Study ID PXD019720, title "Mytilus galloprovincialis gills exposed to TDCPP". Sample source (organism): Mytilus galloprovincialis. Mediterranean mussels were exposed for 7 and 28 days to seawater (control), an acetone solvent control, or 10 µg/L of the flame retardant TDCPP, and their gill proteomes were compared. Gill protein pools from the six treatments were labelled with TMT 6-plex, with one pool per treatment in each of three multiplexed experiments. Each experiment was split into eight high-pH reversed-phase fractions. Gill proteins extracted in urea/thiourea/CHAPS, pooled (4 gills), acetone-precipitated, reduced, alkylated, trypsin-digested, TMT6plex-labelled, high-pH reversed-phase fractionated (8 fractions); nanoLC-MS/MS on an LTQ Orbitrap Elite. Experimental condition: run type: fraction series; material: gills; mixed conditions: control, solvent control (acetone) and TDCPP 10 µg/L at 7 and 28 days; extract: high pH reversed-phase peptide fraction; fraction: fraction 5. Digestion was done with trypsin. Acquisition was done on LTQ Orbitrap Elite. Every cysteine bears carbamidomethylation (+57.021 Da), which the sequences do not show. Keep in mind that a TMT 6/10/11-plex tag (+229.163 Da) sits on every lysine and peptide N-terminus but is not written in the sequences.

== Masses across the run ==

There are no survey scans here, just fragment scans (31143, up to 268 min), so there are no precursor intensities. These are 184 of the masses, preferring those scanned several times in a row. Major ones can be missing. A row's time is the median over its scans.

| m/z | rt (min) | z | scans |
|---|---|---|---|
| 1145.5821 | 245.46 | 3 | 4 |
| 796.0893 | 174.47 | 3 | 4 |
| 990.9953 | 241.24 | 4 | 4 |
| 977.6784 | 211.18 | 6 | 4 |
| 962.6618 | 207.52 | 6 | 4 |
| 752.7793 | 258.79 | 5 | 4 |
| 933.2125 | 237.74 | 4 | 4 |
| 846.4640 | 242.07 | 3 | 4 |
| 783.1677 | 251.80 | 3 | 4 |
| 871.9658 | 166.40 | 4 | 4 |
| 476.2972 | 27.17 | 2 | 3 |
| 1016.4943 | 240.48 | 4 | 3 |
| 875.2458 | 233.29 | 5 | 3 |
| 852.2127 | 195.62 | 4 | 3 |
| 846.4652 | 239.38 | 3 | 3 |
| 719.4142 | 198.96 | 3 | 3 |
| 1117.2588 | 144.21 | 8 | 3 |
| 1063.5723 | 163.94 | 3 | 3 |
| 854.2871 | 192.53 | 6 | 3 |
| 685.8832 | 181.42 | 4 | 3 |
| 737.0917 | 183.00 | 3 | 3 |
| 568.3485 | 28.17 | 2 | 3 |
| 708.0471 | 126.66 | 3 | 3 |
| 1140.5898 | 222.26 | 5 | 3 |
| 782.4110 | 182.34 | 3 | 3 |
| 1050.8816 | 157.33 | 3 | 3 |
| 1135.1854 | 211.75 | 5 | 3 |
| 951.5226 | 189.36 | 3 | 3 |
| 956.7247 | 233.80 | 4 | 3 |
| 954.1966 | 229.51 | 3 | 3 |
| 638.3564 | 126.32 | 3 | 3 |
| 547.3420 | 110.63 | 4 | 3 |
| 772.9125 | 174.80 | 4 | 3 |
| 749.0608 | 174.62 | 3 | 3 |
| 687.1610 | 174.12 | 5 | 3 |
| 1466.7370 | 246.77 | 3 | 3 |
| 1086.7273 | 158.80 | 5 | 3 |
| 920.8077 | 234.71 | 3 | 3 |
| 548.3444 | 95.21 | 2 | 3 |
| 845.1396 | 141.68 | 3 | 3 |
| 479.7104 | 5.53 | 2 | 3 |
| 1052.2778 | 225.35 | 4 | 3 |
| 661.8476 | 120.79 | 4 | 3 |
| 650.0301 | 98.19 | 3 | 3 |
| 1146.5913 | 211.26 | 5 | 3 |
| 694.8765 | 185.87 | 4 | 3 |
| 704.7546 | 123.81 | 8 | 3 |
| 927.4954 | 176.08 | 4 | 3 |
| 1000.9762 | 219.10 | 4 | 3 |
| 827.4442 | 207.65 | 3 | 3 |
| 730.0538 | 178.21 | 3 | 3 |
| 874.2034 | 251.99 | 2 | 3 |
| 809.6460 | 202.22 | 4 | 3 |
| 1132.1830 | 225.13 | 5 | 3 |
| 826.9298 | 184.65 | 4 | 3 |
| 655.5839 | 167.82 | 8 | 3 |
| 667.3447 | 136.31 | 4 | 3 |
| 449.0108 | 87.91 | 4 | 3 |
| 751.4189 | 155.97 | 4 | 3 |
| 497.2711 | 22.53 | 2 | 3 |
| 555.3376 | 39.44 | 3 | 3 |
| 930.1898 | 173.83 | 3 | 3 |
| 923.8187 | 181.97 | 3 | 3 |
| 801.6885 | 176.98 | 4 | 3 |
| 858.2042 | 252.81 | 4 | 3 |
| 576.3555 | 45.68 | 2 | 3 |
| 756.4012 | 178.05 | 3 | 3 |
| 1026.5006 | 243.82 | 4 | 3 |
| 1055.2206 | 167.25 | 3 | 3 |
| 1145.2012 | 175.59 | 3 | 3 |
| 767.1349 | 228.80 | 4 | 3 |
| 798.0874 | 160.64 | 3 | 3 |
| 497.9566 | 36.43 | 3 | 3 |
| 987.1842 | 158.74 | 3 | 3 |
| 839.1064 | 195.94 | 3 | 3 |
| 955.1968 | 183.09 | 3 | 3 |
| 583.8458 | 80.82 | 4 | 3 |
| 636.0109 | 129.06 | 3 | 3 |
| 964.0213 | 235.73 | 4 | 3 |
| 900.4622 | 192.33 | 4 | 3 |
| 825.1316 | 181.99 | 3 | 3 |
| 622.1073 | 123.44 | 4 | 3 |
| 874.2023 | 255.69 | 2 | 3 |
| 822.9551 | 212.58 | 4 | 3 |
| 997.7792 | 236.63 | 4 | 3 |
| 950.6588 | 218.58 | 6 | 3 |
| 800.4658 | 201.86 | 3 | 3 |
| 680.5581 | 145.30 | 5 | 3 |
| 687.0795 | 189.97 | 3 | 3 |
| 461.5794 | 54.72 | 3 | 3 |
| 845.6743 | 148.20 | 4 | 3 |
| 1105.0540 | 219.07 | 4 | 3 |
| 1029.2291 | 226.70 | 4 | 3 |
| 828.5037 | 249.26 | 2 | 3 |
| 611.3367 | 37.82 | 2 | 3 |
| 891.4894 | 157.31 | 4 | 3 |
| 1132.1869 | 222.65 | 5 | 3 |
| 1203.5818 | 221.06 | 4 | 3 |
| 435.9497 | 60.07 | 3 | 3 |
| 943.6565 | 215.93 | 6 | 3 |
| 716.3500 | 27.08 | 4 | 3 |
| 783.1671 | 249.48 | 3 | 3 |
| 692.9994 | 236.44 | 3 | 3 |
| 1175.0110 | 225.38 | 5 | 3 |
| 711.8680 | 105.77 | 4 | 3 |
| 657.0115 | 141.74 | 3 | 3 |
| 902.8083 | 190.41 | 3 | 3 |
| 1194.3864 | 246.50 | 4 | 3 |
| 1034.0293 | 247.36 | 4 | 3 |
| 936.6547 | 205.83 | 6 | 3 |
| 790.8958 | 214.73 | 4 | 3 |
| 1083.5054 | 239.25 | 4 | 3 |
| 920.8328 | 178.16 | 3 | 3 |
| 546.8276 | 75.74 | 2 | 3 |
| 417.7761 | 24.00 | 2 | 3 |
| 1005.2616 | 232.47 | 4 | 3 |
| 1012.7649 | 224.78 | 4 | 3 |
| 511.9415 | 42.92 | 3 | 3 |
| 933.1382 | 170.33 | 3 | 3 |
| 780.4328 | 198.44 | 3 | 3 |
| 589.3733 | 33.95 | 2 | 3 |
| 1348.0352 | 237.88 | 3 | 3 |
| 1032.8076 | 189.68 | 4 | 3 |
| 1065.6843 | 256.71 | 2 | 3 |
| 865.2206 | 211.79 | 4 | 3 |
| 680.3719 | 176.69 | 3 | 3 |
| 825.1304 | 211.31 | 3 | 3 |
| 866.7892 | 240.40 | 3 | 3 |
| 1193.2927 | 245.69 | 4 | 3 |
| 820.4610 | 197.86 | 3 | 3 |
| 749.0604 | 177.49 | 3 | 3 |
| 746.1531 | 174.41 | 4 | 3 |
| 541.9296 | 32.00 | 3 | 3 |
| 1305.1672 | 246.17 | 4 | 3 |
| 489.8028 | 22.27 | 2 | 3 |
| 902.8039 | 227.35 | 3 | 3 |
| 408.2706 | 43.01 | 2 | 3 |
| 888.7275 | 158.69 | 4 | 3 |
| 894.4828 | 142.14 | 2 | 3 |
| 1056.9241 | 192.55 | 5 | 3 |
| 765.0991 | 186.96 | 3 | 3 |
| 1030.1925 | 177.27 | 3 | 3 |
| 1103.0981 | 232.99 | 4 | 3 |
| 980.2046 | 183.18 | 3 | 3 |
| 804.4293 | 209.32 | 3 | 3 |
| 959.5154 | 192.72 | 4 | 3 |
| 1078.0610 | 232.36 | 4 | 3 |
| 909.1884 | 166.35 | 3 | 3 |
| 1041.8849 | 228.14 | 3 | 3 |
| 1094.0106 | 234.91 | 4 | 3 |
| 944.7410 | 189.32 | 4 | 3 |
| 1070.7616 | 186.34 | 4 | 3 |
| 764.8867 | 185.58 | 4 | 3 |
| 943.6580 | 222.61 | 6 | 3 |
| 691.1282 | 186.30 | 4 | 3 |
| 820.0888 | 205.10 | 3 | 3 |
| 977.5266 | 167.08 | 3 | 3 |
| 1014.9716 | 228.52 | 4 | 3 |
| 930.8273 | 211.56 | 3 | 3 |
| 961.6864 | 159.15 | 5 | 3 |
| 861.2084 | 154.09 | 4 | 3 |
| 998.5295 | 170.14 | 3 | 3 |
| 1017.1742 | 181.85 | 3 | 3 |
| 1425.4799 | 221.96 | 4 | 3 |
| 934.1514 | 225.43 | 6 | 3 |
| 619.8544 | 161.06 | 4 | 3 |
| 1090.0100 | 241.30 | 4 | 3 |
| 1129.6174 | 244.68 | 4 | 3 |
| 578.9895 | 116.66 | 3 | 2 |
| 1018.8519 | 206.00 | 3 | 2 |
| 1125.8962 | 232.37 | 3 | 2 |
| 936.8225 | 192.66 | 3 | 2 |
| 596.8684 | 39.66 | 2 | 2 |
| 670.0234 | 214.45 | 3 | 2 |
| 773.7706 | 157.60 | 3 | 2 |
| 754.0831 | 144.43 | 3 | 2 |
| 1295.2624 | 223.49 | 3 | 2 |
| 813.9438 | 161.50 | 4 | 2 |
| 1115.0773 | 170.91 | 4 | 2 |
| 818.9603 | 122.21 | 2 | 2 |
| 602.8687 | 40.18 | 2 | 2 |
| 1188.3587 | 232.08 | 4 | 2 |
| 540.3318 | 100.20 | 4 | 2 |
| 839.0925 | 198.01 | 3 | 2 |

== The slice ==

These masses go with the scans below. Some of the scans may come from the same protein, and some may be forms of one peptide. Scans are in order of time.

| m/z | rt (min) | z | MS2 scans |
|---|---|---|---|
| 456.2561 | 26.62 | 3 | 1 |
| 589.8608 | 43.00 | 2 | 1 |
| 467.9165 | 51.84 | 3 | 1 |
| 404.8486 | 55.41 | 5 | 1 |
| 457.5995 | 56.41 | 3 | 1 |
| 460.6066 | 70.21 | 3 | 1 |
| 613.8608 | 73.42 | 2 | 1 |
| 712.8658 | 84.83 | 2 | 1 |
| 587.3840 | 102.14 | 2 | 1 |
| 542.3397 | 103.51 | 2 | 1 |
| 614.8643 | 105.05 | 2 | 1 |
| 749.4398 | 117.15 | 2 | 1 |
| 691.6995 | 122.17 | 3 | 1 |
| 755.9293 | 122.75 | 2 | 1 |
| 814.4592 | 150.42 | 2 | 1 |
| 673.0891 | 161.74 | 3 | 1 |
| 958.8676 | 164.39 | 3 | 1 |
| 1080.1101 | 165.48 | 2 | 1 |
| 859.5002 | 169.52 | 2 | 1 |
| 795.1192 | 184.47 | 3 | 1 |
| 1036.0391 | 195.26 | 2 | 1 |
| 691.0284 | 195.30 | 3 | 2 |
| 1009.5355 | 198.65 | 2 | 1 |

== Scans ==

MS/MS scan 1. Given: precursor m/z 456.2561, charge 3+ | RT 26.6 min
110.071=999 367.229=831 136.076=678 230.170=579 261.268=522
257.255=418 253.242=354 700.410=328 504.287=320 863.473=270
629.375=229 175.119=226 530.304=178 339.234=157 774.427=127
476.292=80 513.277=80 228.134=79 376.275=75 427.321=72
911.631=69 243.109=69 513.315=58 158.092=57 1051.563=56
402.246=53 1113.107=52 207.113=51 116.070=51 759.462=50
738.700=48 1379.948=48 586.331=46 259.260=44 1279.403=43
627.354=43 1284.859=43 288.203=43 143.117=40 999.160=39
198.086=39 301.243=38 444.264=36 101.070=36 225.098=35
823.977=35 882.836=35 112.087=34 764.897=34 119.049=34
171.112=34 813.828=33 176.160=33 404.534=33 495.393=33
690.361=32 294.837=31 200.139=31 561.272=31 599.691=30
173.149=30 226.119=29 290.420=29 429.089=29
Interpretation: HHYAVQNLR [secure, 99%]
From: Transportin-3 (MGAL_10B075461, A0A8B6E227)
Marked peaks: 101.070: imm. Q | 110.071: imm. H | 112.087: imm. R-NH3 | 136.076: imm. Y | 143.117: internal-AV-CO | 158.092: y1-NH3 | 171.112: internal-AV | 175.119: y1 | 200.139: internal-VQ-CO | 228.134: internal-VQ | 230.170: whole tag | 243.109: internal-QN | 288.203: y2 | 339.234: a1 | 367.229: b1 | 402.246: y3 | 476.292: a2 | 504.287: b2 | 513.277: y4-NH3 | 530.304: y4 | 629.375: y5 | 700.410: y6 | 863.473: y7

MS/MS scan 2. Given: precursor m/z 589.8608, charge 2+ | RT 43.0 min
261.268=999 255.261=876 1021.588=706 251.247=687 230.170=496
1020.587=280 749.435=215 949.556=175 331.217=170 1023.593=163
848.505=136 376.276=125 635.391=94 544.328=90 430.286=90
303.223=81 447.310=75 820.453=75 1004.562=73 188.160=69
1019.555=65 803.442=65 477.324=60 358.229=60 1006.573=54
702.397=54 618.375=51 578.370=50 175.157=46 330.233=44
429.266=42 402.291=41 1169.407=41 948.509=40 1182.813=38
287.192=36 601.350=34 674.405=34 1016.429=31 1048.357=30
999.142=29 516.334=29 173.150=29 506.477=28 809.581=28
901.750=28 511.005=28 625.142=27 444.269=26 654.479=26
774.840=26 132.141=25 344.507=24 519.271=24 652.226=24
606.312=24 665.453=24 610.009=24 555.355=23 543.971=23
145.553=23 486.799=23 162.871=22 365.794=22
Interpretation: TVNGTTK [secure, 99%]
From: Uncharacterized protein (MGAL_10B077567, A0A8B6HIW0)
Marked peaks: 230.170: whole tag | 303.223: a1 | 331.217: b1 | 376.276: y1 | 402.291: a2 | 430.286: b2 | 477.324: y2 | 516.334: a3 | 544.328: b3 | 578.370: y3 | 601.350: b4 | 635.391: y4 | 674.405: a5 | 702.397: b5 | 749.435: y5 | 803.442: b6 | 848.505: y6

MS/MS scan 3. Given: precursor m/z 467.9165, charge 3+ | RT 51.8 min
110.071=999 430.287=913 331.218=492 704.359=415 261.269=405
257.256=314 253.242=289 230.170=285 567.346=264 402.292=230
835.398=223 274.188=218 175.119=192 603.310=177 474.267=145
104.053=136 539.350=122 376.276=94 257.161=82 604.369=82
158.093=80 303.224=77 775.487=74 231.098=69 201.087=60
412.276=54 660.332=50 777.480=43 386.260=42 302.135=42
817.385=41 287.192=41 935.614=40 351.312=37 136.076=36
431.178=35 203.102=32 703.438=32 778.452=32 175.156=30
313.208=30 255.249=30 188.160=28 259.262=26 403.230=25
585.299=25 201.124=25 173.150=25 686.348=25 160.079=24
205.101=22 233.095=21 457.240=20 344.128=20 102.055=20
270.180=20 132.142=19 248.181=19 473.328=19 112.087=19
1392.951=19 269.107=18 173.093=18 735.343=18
Interpretation: TVHMTEAEVR [secure, 99%]
From: Serine/threonine-protein phosphatase (MGAL_10B005613, A0A8B6HED3)
Marked peaks: 102.055: imm. E | 104.053: imm. M | 110.071: imm. H | 112.087: imm. R-NH3 | 158.093: y1-NH3 | 173.093: internal-EA-CO | 175.119: y1 | 201.087: internal-EA | 203.102: internal-TE-CO | 205.101: internal-MT-CO | 230.170: whole tag | 231.098: internal-TE | 233.095: internal-MT | 257.161: y2-NH3 | 269.107: internal-HM | 274.188: y2 | 302.135: internal-TEA | 303.224: a1 | 331.218: b1 | 402.292: a2 | 403.230: y3 | 412.276: b2-H2O | 430.287: b2 | 431.178: internal-TEAE | 457.240: y4-NH3 | 474.267: y4 | 539.350: a3 | 567.346: b3 | 585.299: y5-H2O | 603.310: y5 | 686.348: y6-H2O | 704.359: y6 | 817.385: y7-H2O | 835.398: y7

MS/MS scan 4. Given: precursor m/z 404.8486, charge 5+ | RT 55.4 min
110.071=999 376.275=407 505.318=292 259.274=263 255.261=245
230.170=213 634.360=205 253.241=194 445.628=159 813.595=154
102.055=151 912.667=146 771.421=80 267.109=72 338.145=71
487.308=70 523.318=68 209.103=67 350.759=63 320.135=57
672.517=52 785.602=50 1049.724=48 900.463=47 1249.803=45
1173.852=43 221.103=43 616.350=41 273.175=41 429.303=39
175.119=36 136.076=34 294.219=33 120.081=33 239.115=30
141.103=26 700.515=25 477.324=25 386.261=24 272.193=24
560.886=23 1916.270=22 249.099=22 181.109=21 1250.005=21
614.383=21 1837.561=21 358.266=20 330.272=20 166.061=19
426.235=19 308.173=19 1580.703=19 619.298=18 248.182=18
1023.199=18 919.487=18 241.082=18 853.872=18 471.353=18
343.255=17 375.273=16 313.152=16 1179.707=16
Interpretation: KLIVHAEHEEK [secure, 99%]
From: SHSP domain-containing protein (MGAL_10B075222, A0A8B6DTY9)
Marked peaks: 102.055: imm. E | 110.071: imm. H | 181.109: internal-HA-CO | 209.103: internal-HA | 230.170: whole tag | 239.115: internal-EH-CO | 249.099: internal-EH-H2O | 267.109: internal-EH | 294.219: b1++ | 308.173: internal-VHA | 320.135: internal-HAE-H2O | 338.145: internal-HAE | 350.759: b2++ | 358.266: y1-H2O | 376.275: y1 | 487.308: y2-H2O | 505.318: y2 | 560.886: b6++ | 616.350: y3-H2O | 634.360: y3 | 672.517: a2 | 700.515: b2 | 771.421: y4 | 785.602: a3 | 813.595: b3 | 900.463: y5 | 912.667: b4 | 1049.724: b5 | 1249.803: b7

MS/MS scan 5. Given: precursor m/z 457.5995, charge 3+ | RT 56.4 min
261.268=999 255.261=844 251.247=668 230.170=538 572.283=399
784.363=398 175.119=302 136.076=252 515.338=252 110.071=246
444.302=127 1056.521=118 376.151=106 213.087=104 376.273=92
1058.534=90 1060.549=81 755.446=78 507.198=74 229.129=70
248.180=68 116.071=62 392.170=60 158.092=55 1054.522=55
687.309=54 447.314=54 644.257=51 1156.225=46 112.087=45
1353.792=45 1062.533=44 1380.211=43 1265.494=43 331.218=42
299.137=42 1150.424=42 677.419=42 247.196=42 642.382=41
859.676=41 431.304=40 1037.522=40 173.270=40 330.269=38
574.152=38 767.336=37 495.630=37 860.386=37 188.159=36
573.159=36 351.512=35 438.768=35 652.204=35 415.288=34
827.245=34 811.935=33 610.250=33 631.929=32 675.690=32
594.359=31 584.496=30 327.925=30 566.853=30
Interpretation: KPDYYAR [secure, 98%]
From: N-acetylgalactosamine kinase (MGAL_10B066053, A0A8B6FKZ4)
Marked peaks: 112.087: imm. R-NH3 | 136.076: imm. Y | 158.092: y1-NH3 | 175.119: y1 | 229.129: y2-NH3 | 230.170: whole tag | 376.151: internal-PDY | 572.283: y4 | 610.250: internal-PDYYA | 687.309: y5 | 767.336: y6-NH3 | 784.363: y6

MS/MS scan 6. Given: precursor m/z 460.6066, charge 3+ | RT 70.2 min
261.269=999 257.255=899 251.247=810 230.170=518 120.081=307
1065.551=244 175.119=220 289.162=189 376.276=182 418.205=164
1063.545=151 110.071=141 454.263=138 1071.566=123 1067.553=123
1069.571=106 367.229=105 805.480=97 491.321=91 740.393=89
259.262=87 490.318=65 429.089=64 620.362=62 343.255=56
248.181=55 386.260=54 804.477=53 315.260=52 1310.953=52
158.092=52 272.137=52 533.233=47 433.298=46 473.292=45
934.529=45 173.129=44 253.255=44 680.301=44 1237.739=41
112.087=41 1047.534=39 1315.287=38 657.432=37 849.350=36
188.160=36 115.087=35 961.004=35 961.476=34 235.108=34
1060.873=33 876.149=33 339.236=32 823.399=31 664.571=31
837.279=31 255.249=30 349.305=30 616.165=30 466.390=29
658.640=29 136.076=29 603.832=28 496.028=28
Interpretation: IKFDENR [secure, 99%]
From: NAD(P)H oxidase (H2O2-forming) (MGAL_10B003361, A0A8B6EV54)
Marked peaks: 112.087: imm. R-NH3 | 120.081: imm. F | 158.092: y1-NH3 | 175.119: y1 | 230.170: whole tag | 272.137: y2-NH3 | 289.162: y2 | 315.260: a1 | 343.255: b1 | 418.205: y3 | 473.292: b4-NH3++ | 533.233: y4 | 680.301: y5

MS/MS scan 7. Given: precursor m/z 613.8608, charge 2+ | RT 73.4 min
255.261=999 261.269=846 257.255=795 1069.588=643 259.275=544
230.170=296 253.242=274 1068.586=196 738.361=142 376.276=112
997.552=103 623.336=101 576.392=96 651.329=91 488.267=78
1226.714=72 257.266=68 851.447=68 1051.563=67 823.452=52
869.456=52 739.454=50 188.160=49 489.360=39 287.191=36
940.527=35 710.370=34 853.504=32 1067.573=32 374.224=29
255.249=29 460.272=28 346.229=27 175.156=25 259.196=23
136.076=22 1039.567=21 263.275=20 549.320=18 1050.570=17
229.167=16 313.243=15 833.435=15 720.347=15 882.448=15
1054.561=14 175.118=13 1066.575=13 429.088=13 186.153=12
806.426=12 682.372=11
Interpretation: GSNYSLK [probable, 90%]
From: Fibrinogen-related protein (FREP_G1.8, E5KXF1)
Marked peaks: 136.076: imm. Y | 230.170: whole tag | 259.196: a1 | 287.191: b1 | 346.229: a2 | 374.224: b2 | 376.276: y1 | 460.272: a3 | 488.267: b3 | 489.360: y2 | 576.392: y3 | 623.336: a4 | 651.329: b4 | 710.370: a5 | 720.347: b5-H2O | 738.361: b5 | 739.454: y4 | 823.452: a6 | 833.435: b6-H2O | 851.447: b6 | 853.504: y5 | 940.527: y6 | 1226.714: precursor

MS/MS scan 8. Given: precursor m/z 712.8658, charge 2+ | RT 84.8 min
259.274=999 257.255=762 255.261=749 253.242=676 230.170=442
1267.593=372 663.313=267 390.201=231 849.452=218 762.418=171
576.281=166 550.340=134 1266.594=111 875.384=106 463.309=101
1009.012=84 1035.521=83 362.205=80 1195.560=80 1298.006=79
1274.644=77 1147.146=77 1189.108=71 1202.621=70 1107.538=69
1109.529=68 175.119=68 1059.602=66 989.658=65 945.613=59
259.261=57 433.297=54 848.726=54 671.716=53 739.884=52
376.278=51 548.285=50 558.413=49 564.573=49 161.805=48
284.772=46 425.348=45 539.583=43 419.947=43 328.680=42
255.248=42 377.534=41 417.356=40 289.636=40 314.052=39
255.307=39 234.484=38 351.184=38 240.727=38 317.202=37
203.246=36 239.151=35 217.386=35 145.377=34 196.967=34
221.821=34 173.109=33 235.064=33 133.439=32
Interpretation: CWSPDSSK [secure, 99%]
From: Protein kinase domain-containing protein (MGAL_10B041998, A0A8B6DNX4)
Marked peaks: 230.170: whole tag | 362.205: a1 | 376.278: y1 | 390.201: b1 | 463.309: y2 | 548.285: a2 | 550.340: y3 | 576.281: b2 | 663.313: b3 | 762.418: y5 | 849.452: y6

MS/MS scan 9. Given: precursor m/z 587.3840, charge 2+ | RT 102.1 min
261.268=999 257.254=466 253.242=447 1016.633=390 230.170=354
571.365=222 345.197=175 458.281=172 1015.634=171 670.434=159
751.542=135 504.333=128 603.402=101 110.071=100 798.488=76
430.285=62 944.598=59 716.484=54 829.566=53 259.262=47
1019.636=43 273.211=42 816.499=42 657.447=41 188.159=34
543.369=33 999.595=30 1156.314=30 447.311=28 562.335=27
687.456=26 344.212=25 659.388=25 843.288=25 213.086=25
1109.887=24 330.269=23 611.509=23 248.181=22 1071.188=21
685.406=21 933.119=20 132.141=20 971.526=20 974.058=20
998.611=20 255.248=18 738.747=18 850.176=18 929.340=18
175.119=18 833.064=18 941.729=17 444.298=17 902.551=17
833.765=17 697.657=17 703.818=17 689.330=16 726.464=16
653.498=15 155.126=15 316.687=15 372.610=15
Interpretation: unidentified

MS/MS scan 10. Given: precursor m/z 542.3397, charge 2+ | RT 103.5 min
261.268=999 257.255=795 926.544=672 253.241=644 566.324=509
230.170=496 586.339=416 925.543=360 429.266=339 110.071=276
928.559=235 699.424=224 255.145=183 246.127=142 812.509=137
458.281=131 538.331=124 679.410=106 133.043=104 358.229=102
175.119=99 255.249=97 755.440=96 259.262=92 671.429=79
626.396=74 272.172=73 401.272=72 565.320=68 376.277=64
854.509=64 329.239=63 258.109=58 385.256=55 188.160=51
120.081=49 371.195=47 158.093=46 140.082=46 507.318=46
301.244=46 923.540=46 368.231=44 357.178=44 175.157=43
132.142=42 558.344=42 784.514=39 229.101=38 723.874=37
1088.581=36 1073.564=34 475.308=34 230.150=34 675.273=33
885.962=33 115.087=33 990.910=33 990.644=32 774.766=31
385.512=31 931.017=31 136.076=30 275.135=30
Interpretation: VEQILPR [secure, 98%]
From: Intraflagellar transport protein 172 (MGAL_10B000376, A0A8B6GRL5)
Marked peaks: 158.093: y1-NH3 | 175.119: y1 | 230.170: whole tag | 255.145: y2-NH3 | 272.172: y2 | 301.244: a1 | 329.239: b1 | 368.231: y3-NH3 | 385.256: y3 | 458.281: b2 | 558.344: a3 | 586.339: b3 | 626.396: y5 | 671.429: a4 | 699.424: b4 | 755.440: y6 | 784.514: a5 | 812.509: b5

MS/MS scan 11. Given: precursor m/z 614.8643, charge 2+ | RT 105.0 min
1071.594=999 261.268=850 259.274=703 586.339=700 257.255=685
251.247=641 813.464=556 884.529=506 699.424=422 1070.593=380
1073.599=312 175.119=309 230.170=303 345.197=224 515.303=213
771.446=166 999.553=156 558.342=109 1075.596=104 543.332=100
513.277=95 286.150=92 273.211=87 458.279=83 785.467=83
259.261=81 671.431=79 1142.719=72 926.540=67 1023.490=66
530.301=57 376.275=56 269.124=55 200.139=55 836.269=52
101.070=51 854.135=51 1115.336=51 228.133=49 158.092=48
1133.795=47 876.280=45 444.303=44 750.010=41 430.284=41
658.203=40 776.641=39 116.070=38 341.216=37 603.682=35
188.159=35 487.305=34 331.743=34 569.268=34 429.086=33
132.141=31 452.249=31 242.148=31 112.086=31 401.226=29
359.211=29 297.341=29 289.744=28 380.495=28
Interpretation: DLGAINIQR [secure, 98%]
From: NAD(P)H oxidase (H2O2-forming) (MGAL_10B003361, A0A8B6EV54)
Marked peaks: 101.070: imm. Q | 112.086: imm. R-NH3 | 158.092: y1-NH3 | 175.119: y1 | 230.170: whole tag | 242.148: internal-LGA | 286.150: y2-NH3 | 341.216: internal-INI | 345.197: b1 | 430.284: a2 | 458.279: b2 | 487.305: a3 | 513.277: y4-NH3 | 515.303: b3 | 530.301: y4 | 558.342: a4 | 586.339: b4 | 671.431: a5 | 699.424: b5 | 771.446: y7 | 785.467: a6 | 813.464: b6 | 884.529: y8

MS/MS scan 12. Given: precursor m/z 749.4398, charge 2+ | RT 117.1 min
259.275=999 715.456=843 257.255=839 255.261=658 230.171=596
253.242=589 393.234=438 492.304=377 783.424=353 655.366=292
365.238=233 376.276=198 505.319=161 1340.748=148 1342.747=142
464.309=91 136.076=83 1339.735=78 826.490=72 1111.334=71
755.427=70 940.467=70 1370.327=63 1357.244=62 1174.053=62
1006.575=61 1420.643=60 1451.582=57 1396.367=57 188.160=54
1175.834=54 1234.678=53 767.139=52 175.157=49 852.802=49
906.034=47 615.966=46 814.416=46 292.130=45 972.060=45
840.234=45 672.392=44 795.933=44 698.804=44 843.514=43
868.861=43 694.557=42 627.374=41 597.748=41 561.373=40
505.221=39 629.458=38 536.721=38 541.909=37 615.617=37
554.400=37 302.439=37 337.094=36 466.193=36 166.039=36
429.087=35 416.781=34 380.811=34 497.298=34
Interpretation: YVYQPLEK [secure, 99%]
From: Coatomer subunit delta (MGAL_10B042941, A0A8B6E248)
Marked peaks: 136.076: imm. Y | 230.171: whole tag | 365.238: a1 | 376.276: y1 | 393.234: b1 | 464.309: a2 | 492.304: b2 | 505.319: y2 | 627.374: a3 | 655.366: b3 | 715.456: y4 | 755.427: a4 | 783.424: b4 | 826.490: y5-NH3 | 843.514: y5 | 1006.575: y6

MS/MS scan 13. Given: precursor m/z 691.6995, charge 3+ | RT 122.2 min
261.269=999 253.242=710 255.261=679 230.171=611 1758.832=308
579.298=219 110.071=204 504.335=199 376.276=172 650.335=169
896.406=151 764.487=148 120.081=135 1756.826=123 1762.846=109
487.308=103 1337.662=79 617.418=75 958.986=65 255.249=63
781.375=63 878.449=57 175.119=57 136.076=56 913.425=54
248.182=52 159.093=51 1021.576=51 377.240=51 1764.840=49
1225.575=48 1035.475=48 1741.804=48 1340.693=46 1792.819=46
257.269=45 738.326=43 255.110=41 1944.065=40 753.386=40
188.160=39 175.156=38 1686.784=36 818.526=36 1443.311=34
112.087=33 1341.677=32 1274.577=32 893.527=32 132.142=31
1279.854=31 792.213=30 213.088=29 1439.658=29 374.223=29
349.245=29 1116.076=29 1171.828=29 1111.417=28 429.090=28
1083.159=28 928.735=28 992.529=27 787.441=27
Interpretation: FSDAMDRQEFIQK [secure, 99%]
From: NAD(P)H oxidase (H2O2-forming) (MGAL_10B003361, A0A8B6EV54)
Marked peaks: 112.087: imm. R-NH3 | 120.081: imm. F | 230.171: whole tag | 349.245: a1 | 376.276: y1 | 377.240: b1 | 487.308: y2-NH3 | 504.335: y2 | 579.298: b3 | 617.418: y3 | 650.335: b4 | 753.386: a5 | 764.487: y4 | 781.375: b5 | 893.527: y5 | 896.406: b6 | 1035.475: b7-NH3 | 1439.658: b10-NH3

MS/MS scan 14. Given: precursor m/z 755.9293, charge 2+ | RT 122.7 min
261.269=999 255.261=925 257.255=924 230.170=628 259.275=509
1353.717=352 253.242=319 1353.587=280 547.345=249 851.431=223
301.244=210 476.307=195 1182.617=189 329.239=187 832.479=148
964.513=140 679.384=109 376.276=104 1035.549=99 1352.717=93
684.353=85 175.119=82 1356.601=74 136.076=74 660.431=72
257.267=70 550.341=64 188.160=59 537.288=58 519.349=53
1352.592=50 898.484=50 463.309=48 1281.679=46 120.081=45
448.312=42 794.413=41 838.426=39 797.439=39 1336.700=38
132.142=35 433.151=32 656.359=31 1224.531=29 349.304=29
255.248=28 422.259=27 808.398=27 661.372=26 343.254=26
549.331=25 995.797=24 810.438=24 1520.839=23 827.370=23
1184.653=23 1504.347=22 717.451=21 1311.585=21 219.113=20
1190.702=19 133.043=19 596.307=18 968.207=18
Interpretation: VFAIGDESSK [secure, 99%]
From: Fibrinogen-related protein (FREP_G1.8, E5KXF1)
Marked peaks: 120.081: imm. F | 230.170: whole tag | 301.244: a1 | 329.239: b1 | 376.276: y1 | 448.312: a2 | 463.309: y2 | 476.307: b2 | 519.349: a3 | 547.345: b3 | 550.341: y3 | 660.431: b4 | 661.372: y4-H2O | 679.384: y4 | 717.451: b5 | 794.413: y5 | 832.479: b6 | 851.431: y6 | 964.513: y7 | 1035.549: y8 | 1182.617: y9
Another precursor seems to contribute: GYSFITYCDR (2+, m/z 755.86): 175.119: y1 | 537.288: b3 | 684.353: b4 | 797.439: b5 | 827.370: y6 | 898.484: b6 | 1224.531: y9

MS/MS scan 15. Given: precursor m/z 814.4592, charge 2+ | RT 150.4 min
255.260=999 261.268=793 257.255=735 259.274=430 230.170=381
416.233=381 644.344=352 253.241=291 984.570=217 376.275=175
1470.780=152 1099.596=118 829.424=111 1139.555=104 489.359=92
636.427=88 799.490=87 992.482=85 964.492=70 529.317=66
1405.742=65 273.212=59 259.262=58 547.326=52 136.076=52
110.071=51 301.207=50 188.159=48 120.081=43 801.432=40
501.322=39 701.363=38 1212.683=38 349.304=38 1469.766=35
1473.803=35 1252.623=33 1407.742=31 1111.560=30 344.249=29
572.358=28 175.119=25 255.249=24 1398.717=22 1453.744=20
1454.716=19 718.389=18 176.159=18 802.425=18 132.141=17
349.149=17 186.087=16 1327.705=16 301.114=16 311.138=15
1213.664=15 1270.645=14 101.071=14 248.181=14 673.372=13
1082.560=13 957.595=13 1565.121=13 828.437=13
Interpretation: ADLN(deam)GQYFLK [secure, 99%]
From: Fibrinogen-related protein (FREP_G1.8, E5KXF1)
Marked peaks: 101.071: imm. Q | 120.081: imm. F | 136.076: imm. Y | 230.170: whole tag | 273.212: a1 | 301.114: internal-N(deam)GQ | 301.207: b1 | 349.149: internal-GQY | 376.275: y1 | 416.233: b2 | 489.359: y2 | 501.322: a3 | 529.317: b3 | 636.427: y3 | 644.344: b4 | 673.372: a5 | 701.363: b5 | 799.490: y4 | 801.432: a6 | 829.424: b6 | 964.492: a7 | 984.570: y6 | 992.482: b7 | 1082.560: y7-NH3 | 1099.596: y7 | 1111.560: a8 | 1139.555: b8 | 1212.683: y8 | 1327.705: y9

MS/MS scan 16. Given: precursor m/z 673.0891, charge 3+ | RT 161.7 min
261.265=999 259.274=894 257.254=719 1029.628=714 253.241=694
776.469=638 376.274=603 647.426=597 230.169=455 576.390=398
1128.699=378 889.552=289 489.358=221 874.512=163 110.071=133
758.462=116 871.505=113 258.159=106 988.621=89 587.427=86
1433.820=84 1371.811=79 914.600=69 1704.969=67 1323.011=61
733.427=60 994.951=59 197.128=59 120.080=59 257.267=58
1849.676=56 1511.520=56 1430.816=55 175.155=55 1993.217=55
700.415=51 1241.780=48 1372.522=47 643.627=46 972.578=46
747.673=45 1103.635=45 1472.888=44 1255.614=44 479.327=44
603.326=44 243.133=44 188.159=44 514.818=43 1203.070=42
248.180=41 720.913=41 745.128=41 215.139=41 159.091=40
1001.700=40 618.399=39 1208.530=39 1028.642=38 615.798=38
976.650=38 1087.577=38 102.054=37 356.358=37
Interpretation: KLVDDVIEASIK [secure, 99%]
From: A-kinase anchor protein 14 (MGAL_10B037003, A0A8B6G407)
Marked peaks: 102.054: imm. E | 215.139: internal-IE-CO | 230.169: whole tag | 243.133: internal-IE | 376.274: y1 | 489.358: y2 | 576.390: y3 | 587.427: b1 | 647.426: y4 | 758.462: y5-H2O | 776.469: y5 | 889.552: y6 | 914.600: b4 | 988.621: y7 | 1029.628: b5 | 1128.699: b6 | 1241.780: b7 | 1430.816: y11

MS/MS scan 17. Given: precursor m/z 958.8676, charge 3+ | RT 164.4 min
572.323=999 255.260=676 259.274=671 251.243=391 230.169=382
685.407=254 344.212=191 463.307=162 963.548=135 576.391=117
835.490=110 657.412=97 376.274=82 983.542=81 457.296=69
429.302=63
Interpretation: NIDIPSNVDEDKLQCVLSK [secure, 99%]
From: SHSP domain-containing protein (MGAL_10B075222, A0A8B6DTY9)
Marked peaks: 230.169: whole tag | 344.212: b1 | 376.274: y1 | 429.302: a2 | 457.296: b2 | 463.307: y2 | 572.323: b3 | 576.391: y3 | 657.412: a4 | 685.407: b4 | 835.490: y5 | 963.548: y6 | 983.542: b7

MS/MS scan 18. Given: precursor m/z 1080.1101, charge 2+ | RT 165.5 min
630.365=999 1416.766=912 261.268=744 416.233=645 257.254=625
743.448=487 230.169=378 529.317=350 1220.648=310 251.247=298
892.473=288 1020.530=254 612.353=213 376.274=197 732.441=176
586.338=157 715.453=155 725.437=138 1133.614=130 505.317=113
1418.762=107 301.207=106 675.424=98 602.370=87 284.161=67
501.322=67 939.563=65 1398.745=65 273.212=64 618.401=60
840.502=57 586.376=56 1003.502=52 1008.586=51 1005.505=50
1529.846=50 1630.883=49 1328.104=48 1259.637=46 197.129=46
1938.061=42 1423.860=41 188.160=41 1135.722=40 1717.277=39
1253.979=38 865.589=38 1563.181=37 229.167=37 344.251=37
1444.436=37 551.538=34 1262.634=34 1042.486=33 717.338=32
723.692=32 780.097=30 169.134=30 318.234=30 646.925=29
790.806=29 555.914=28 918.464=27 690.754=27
Interpretation: ADITIPVSLQCGGLEK [secure, 99%]
From: Lysine-specific demethylase 8 (MGAL_10B018325, A0A8B6EKY0)
Marked peaks: 169.134: internal-PV-CO | 197.129: internal-PV | 230.169: whole tag | 273.212: a1 | 284.161: internal-PVS | 301.207: b1 | 376.274: y1 | 416.233: b2 | 501.322: a3 | 505.317: y2 | 529.317: b3 | 602.370: a4 | 612.353: b4-H2O | 618.401: y3 | 630.365: b4 | 675.424: y4 | 715.453: a5 | 725.437: b5-H2O | 732.441: y5 | 743.448: b5 | 840.502: b6 | 892.473: y6 | 939.563: b7 | 1003.502: y7-NH3 | 1008.586: b8-H2O | 1020.530: y7 | 1133.614: y8 | 1220.648: y9 | 1398.745: y11-H2O | 1416.766: y11 | 1529.846: y12

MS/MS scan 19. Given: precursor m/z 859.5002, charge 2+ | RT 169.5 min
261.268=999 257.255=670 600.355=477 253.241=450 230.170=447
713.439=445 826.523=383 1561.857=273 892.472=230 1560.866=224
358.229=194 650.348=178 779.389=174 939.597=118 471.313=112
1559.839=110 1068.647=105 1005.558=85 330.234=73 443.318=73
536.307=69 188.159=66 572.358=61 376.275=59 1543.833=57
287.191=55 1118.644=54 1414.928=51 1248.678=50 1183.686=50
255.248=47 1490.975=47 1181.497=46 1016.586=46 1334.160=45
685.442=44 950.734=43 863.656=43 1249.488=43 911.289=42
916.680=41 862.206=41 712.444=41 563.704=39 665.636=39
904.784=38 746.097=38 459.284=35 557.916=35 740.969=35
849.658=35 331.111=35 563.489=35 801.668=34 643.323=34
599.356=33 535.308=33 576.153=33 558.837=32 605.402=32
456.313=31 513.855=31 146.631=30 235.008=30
Interpretation: GAIELLLENCK [secure, 99%]
From: Protein kinase domain-containing protein (MGAL_10B041998, A0A8B6DNX4)
Marked peaks: 230.170: whole tag | 287.191: b1 | 330.234: a2 | 358.229: b2 | 376.275: y1 | 443.318: a3 | 471.313: b3 | 536.307: y2 | 572.358: a4 | 600.355: b4 | 650.348: y3 | 685.442: a5 | 713.439: b5 | 779.389: y4 | 826.523: b6 | 892.472: y5 | 939.597: b7 | 1005.558: y6 | 1068.647: b8 | 1118.644: y7

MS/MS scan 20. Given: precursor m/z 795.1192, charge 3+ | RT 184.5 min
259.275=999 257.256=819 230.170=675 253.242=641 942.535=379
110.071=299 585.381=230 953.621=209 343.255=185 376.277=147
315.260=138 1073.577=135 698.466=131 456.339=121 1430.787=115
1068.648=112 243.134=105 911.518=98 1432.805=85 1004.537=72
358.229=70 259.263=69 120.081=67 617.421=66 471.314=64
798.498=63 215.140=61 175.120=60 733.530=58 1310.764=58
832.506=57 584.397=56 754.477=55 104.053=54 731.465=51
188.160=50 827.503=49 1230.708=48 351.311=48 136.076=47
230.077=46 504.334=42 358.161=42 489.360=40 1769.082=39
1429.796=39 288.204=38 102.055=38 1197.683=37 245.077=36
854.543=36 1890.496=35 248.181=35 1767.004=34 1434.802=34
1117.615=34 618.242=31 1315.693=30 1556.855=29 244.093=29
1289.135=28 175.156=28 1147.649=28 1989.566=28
Interpretation: ILELEDMLEN(deam)GYKK [secure, 99%]
From: DNA helicase (MGAL_10B081820, A0A8B6G8E2)
Marked peaks: 102.055: imm. E | 104.053: imm. M | 136.076: imm. Y | 230.170: whole tag | 315.260: a1 | 343.255: b1 | 358.161: internal-LED | 376.277: y1 | 456.339: b2 | 585.381: b3 | 698.466: b4 | 733.530: y2 | 827.503: b5 | 942.535: b6 | 953.621: y4 | 1004.537: b13++ | 1068.648: y5 | 1073.577: b7 | 1197.683: y6 | 1310.764: y7 | 1315.693: b9 | 1556.855: y9

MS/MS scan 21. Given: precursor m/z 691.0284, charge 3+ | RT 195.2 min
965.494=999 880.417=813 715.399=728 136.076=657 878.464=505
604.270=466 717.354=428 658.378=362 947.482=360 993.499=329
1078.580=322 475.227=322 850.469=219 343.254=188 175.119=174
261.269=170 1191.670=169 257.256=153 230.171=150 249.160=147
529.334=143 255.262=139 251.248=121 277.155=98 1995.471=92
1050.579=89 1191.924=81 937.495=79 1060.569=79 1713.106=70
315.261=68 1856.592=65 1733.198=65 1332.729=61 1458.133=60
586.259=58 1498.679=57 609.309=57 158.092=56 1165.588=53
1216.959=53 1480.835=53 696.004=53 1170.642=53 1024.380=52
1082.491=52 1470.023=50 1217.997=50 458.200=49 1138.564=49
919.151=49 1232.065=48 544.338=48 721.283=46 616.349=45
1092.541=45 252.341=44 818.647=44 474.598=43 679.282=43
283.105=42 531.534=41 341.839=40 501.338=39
Interpretation: IWEGYSLLYIEGNER [secure, 99%]
From: Collagen, type IV, alpha (MGAL_10B042321, A0A8B6CLB1)
Marked peaks: 136.076: imm. Y | 158.092: y1-NH3 | 175.119: y1 | 230.171: whole tag | 249.160: internal-LY-CO | 277.155: internal-LY | 315.261: a1 | 343.254: b1 | 458.200: y4-NH3 | 475.227: y4 | 501.338: a2 | 529.334: b2 | 586.259: y5-H2O | 604.270: y5 | 658.378: b3 | 715.399: b4 | 717.354: y6 | 850.469: a5 | 878.464: b5 | 880.417: y7 | 937.495: a6 | 947.482: b6-H2O | 965.494: b6 | 993.499: y8 | 1050.579: a7 | 1060.569: b7-H2O | 1078.580: b7 | 1191.670: b8

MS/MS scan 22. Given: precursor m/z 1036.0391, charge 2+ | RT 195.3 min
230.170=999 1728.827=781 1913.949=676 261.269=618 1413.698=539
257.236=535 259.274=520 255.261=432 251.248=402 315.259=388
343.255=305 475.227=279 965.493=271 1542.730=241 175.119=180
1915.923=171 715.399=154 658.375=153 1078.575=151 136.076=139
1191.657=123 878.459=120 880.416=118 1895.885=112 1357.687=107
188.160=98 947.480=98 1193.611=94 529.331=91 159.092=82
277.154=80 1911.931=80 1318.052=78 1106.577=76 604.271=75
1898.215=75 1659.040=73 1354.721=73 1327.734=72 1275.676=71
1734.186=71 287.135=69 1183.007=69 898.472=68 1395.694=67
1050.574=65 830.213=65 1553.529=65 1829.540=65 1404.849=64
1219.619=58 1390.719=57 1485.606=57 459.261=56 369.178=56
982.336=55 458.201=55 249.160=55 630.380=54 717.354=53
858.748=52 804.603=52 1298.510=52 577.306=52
Same neutral mass as scan 21, at another charge and at about the same time. Shared peaks include that scan's b6, b7, b8, y1, y4, y5, y6 and y7.
Interpretation: IWEGYSLLYIEGNER [secure, 99%]
From: Collagen, type IV, alpha (MGAL_10B042321, A0A8B6CLB1)
Marked peaks: 136.076: imm. Y | 159.092: imm. W | 175.119: y1 | 230.170: whole tag | 249.160: internal-LY-CO | 277.154: internal-LY | 287.135: y2-NH3 | 315.259: a1 | 343.255: b1 | 458.201: y4-NH3 | 475.227: y4 | 529.331: b2 | 604.271: y5 | 630.380: a3 | 658.375: b3 | 715.399: b4 | 717.354: y6 | 878.459: b5 | 880.416: y7 | 947.480: b6-H2O | 965.493: b6 | 1050.574: a7 | 1078.575: b7 | 1106.577: y9 | 1191.657: b8 | 1193.611: y10 | 1354.721: b9 | 1395.694: y12-H2O | 1413.698: y12 | 1542.730: y13 | 1728.827: y14

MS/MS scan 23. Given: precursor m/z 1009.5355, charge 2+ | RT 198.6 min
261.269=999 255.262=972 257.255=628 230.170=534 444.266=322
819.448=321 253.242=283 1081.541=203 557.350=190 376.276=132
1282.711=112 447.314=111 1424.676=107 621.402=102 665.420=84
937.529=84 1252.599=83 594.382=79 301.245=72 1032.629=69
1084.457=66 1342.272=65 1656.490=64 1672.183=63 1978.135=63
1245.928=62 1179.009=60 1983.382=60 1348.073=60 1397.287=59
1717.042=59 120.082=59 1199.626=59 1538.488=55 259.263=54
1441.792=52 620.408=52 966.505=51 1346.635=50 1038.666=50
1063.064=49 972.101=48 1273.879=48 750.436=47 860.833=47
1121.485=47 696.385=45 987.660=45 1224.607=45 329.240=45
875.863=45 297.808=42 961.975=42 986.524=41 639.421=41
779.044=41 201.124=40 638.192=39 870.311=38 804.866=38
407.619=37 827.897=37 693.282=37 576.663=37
Interpretation: VDLFDFDGNTAFAK [secure, 99%]
From: Fibrinogen-related protein (FREP_G1.8, E5KXF1)
Marked peaks: 120.082: imm. F | 230.170: whole tag | 301.245: a1 | 329.240: b1 | 376.276: y1 | 444.266: b2 | 447.314: y2 | 557.350: b3 | 594.382: y3 | 665.420: y4 | 819.448: b5 | 937.529: y7 | 966.505: b6 | 1081.541: b7 | 1199.626: y9 | 1224.607: a9 | 1252.599: b9

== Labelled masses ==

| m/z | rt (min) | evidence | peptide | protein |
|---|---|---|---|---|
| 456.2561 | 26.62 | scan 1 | HHYAVQNLR | Transportin-3 (A0A8B6E227) |
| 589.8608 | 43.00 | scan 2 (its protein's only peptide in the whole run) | TVNGTTK | Uncharacterized protein (A0A8B6HIW0) (rests on one peptide) |
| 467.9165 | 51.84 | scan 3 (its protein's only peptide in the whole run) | TVHMTEAEVR | Serine/threonine-protein phosphatase (A0A8B6HED3) (rests on one peptide) |
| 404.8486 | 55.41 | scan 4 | KLIVHAEHEEK | SHSP domain-containing protein (A0A8B6DTY9) |
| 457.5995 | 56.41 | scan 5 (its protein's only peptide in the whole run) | KPDYYAR | N-acetylgalactosamine kinase (A0A8B6FKZ4) (rests on one peptide) |
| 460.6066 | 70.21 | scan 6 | IKFDENR | NAD(P)H oxidase (H2O2-forming) (A0A8B6EV54) |
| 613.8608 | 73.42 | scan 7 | GSNYSLK | Fibrinogen-related protein (E5KXF1) |
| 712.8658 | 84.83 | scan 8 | CWSPDSSK | Protein kinase domain-containing protein (A0A8B6DNX4) |
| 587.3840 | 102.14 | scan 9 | unknown | - |
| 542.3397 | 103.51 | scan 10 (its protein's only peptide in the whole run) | VEQILPR | Intraflagellar transport protein 172 (A0A8B6GRL5) (rests on one peptide) |
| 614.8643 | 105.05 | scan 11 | DLGAINIQR | NAD(P)H oxidase (H2O2-forming) (A0A8B6EV54) |
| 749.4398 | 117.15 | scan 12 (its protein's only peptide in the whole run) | YVYQPLEK | Coatomer subunit delta (A0A8B6E248) (rests on one peptide) |
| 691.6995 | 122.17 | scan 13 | FSDAMDRQEFIQK | NAD(P)H oxidase (H2O2-forming) (A0A8B6EV54) |
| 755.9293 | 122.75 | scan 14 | VFAIGDESSK | Fibrinogen-related protein (E5KXF1) |
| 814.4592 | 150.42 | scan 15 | ADLN(deam)GQYFLK | Fibrinogen-related protein (E5KXF1) |
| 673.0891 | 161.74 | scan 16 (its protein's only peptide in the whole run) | KLVDDVIEASIK | A-kinase anchor protein 14 (A0A8B6G407) (rests on one peptide) |
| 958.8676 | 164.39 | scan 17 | NIDIPSNVDEDKLQCVLSK | SHSP domain-containing protein (A0A8B6DTY9) |
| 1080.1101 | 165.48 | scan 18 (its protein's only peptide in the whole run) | ADITIPVSLQCGGLEK | Lysine-specific demethylase 8 (A0A8B6EKY0) (rests on one peptide) |
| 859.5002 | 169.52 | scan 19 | GAIELLLENCK | Protein kinase domain-containing protein (A0A8B6DNX4) |
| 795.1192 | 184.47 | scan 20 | ILELEDMLEN(deam)GYKK | DNA helicase (A0A8B6G8E2) |
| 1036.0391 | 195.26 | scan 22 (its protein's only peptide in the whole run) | IWEGYSLLYIEGNER | Collagen, type IV, alpha (A0A8B6CLB1) (rests on one peptide) |
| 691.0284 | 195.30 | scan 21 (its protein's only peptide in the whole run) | IWEGYSLLYIEGNER | Collagen, type IV, alpha (A0A8B6CLB1) (rests on one peptide) |
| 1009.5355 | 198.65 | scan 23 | VDLFDFDGNTAFAK | Fibrinogen-related protein (E5KXF1) |

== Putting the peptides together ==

- Scans 4 and 17: 2 peptides of SHSP domain-containing protein (MGAL_10B075222, A0A8B6DTY9). These scans cover residues 130-148 and 241-251 of its 337 residues.
- Scans 6, 11 and 13: 3 peptides of NAD(P)H oxidase (H2O2-forming) (MGAL_10B003361, A0A8B6EV54). These scans cover residues 444-452, 718-724 and 779-791 of its 1497 residues.
- Scans 7, 14, 15 and 23: 4 peptides of Fibrinogen-related protein (FREP_G1.8, E5KXF1). These scans cover residues 143-156, 159-168, 222-231 and 247-253 of its 262 residues.
- Scans 8 and 19: 2 peptides of Protein kinase domain-containing protein (MGAL_10B041998, A0A8B6DNX4). These scans cover residues 44-54 and 960-967 of its 981 residues.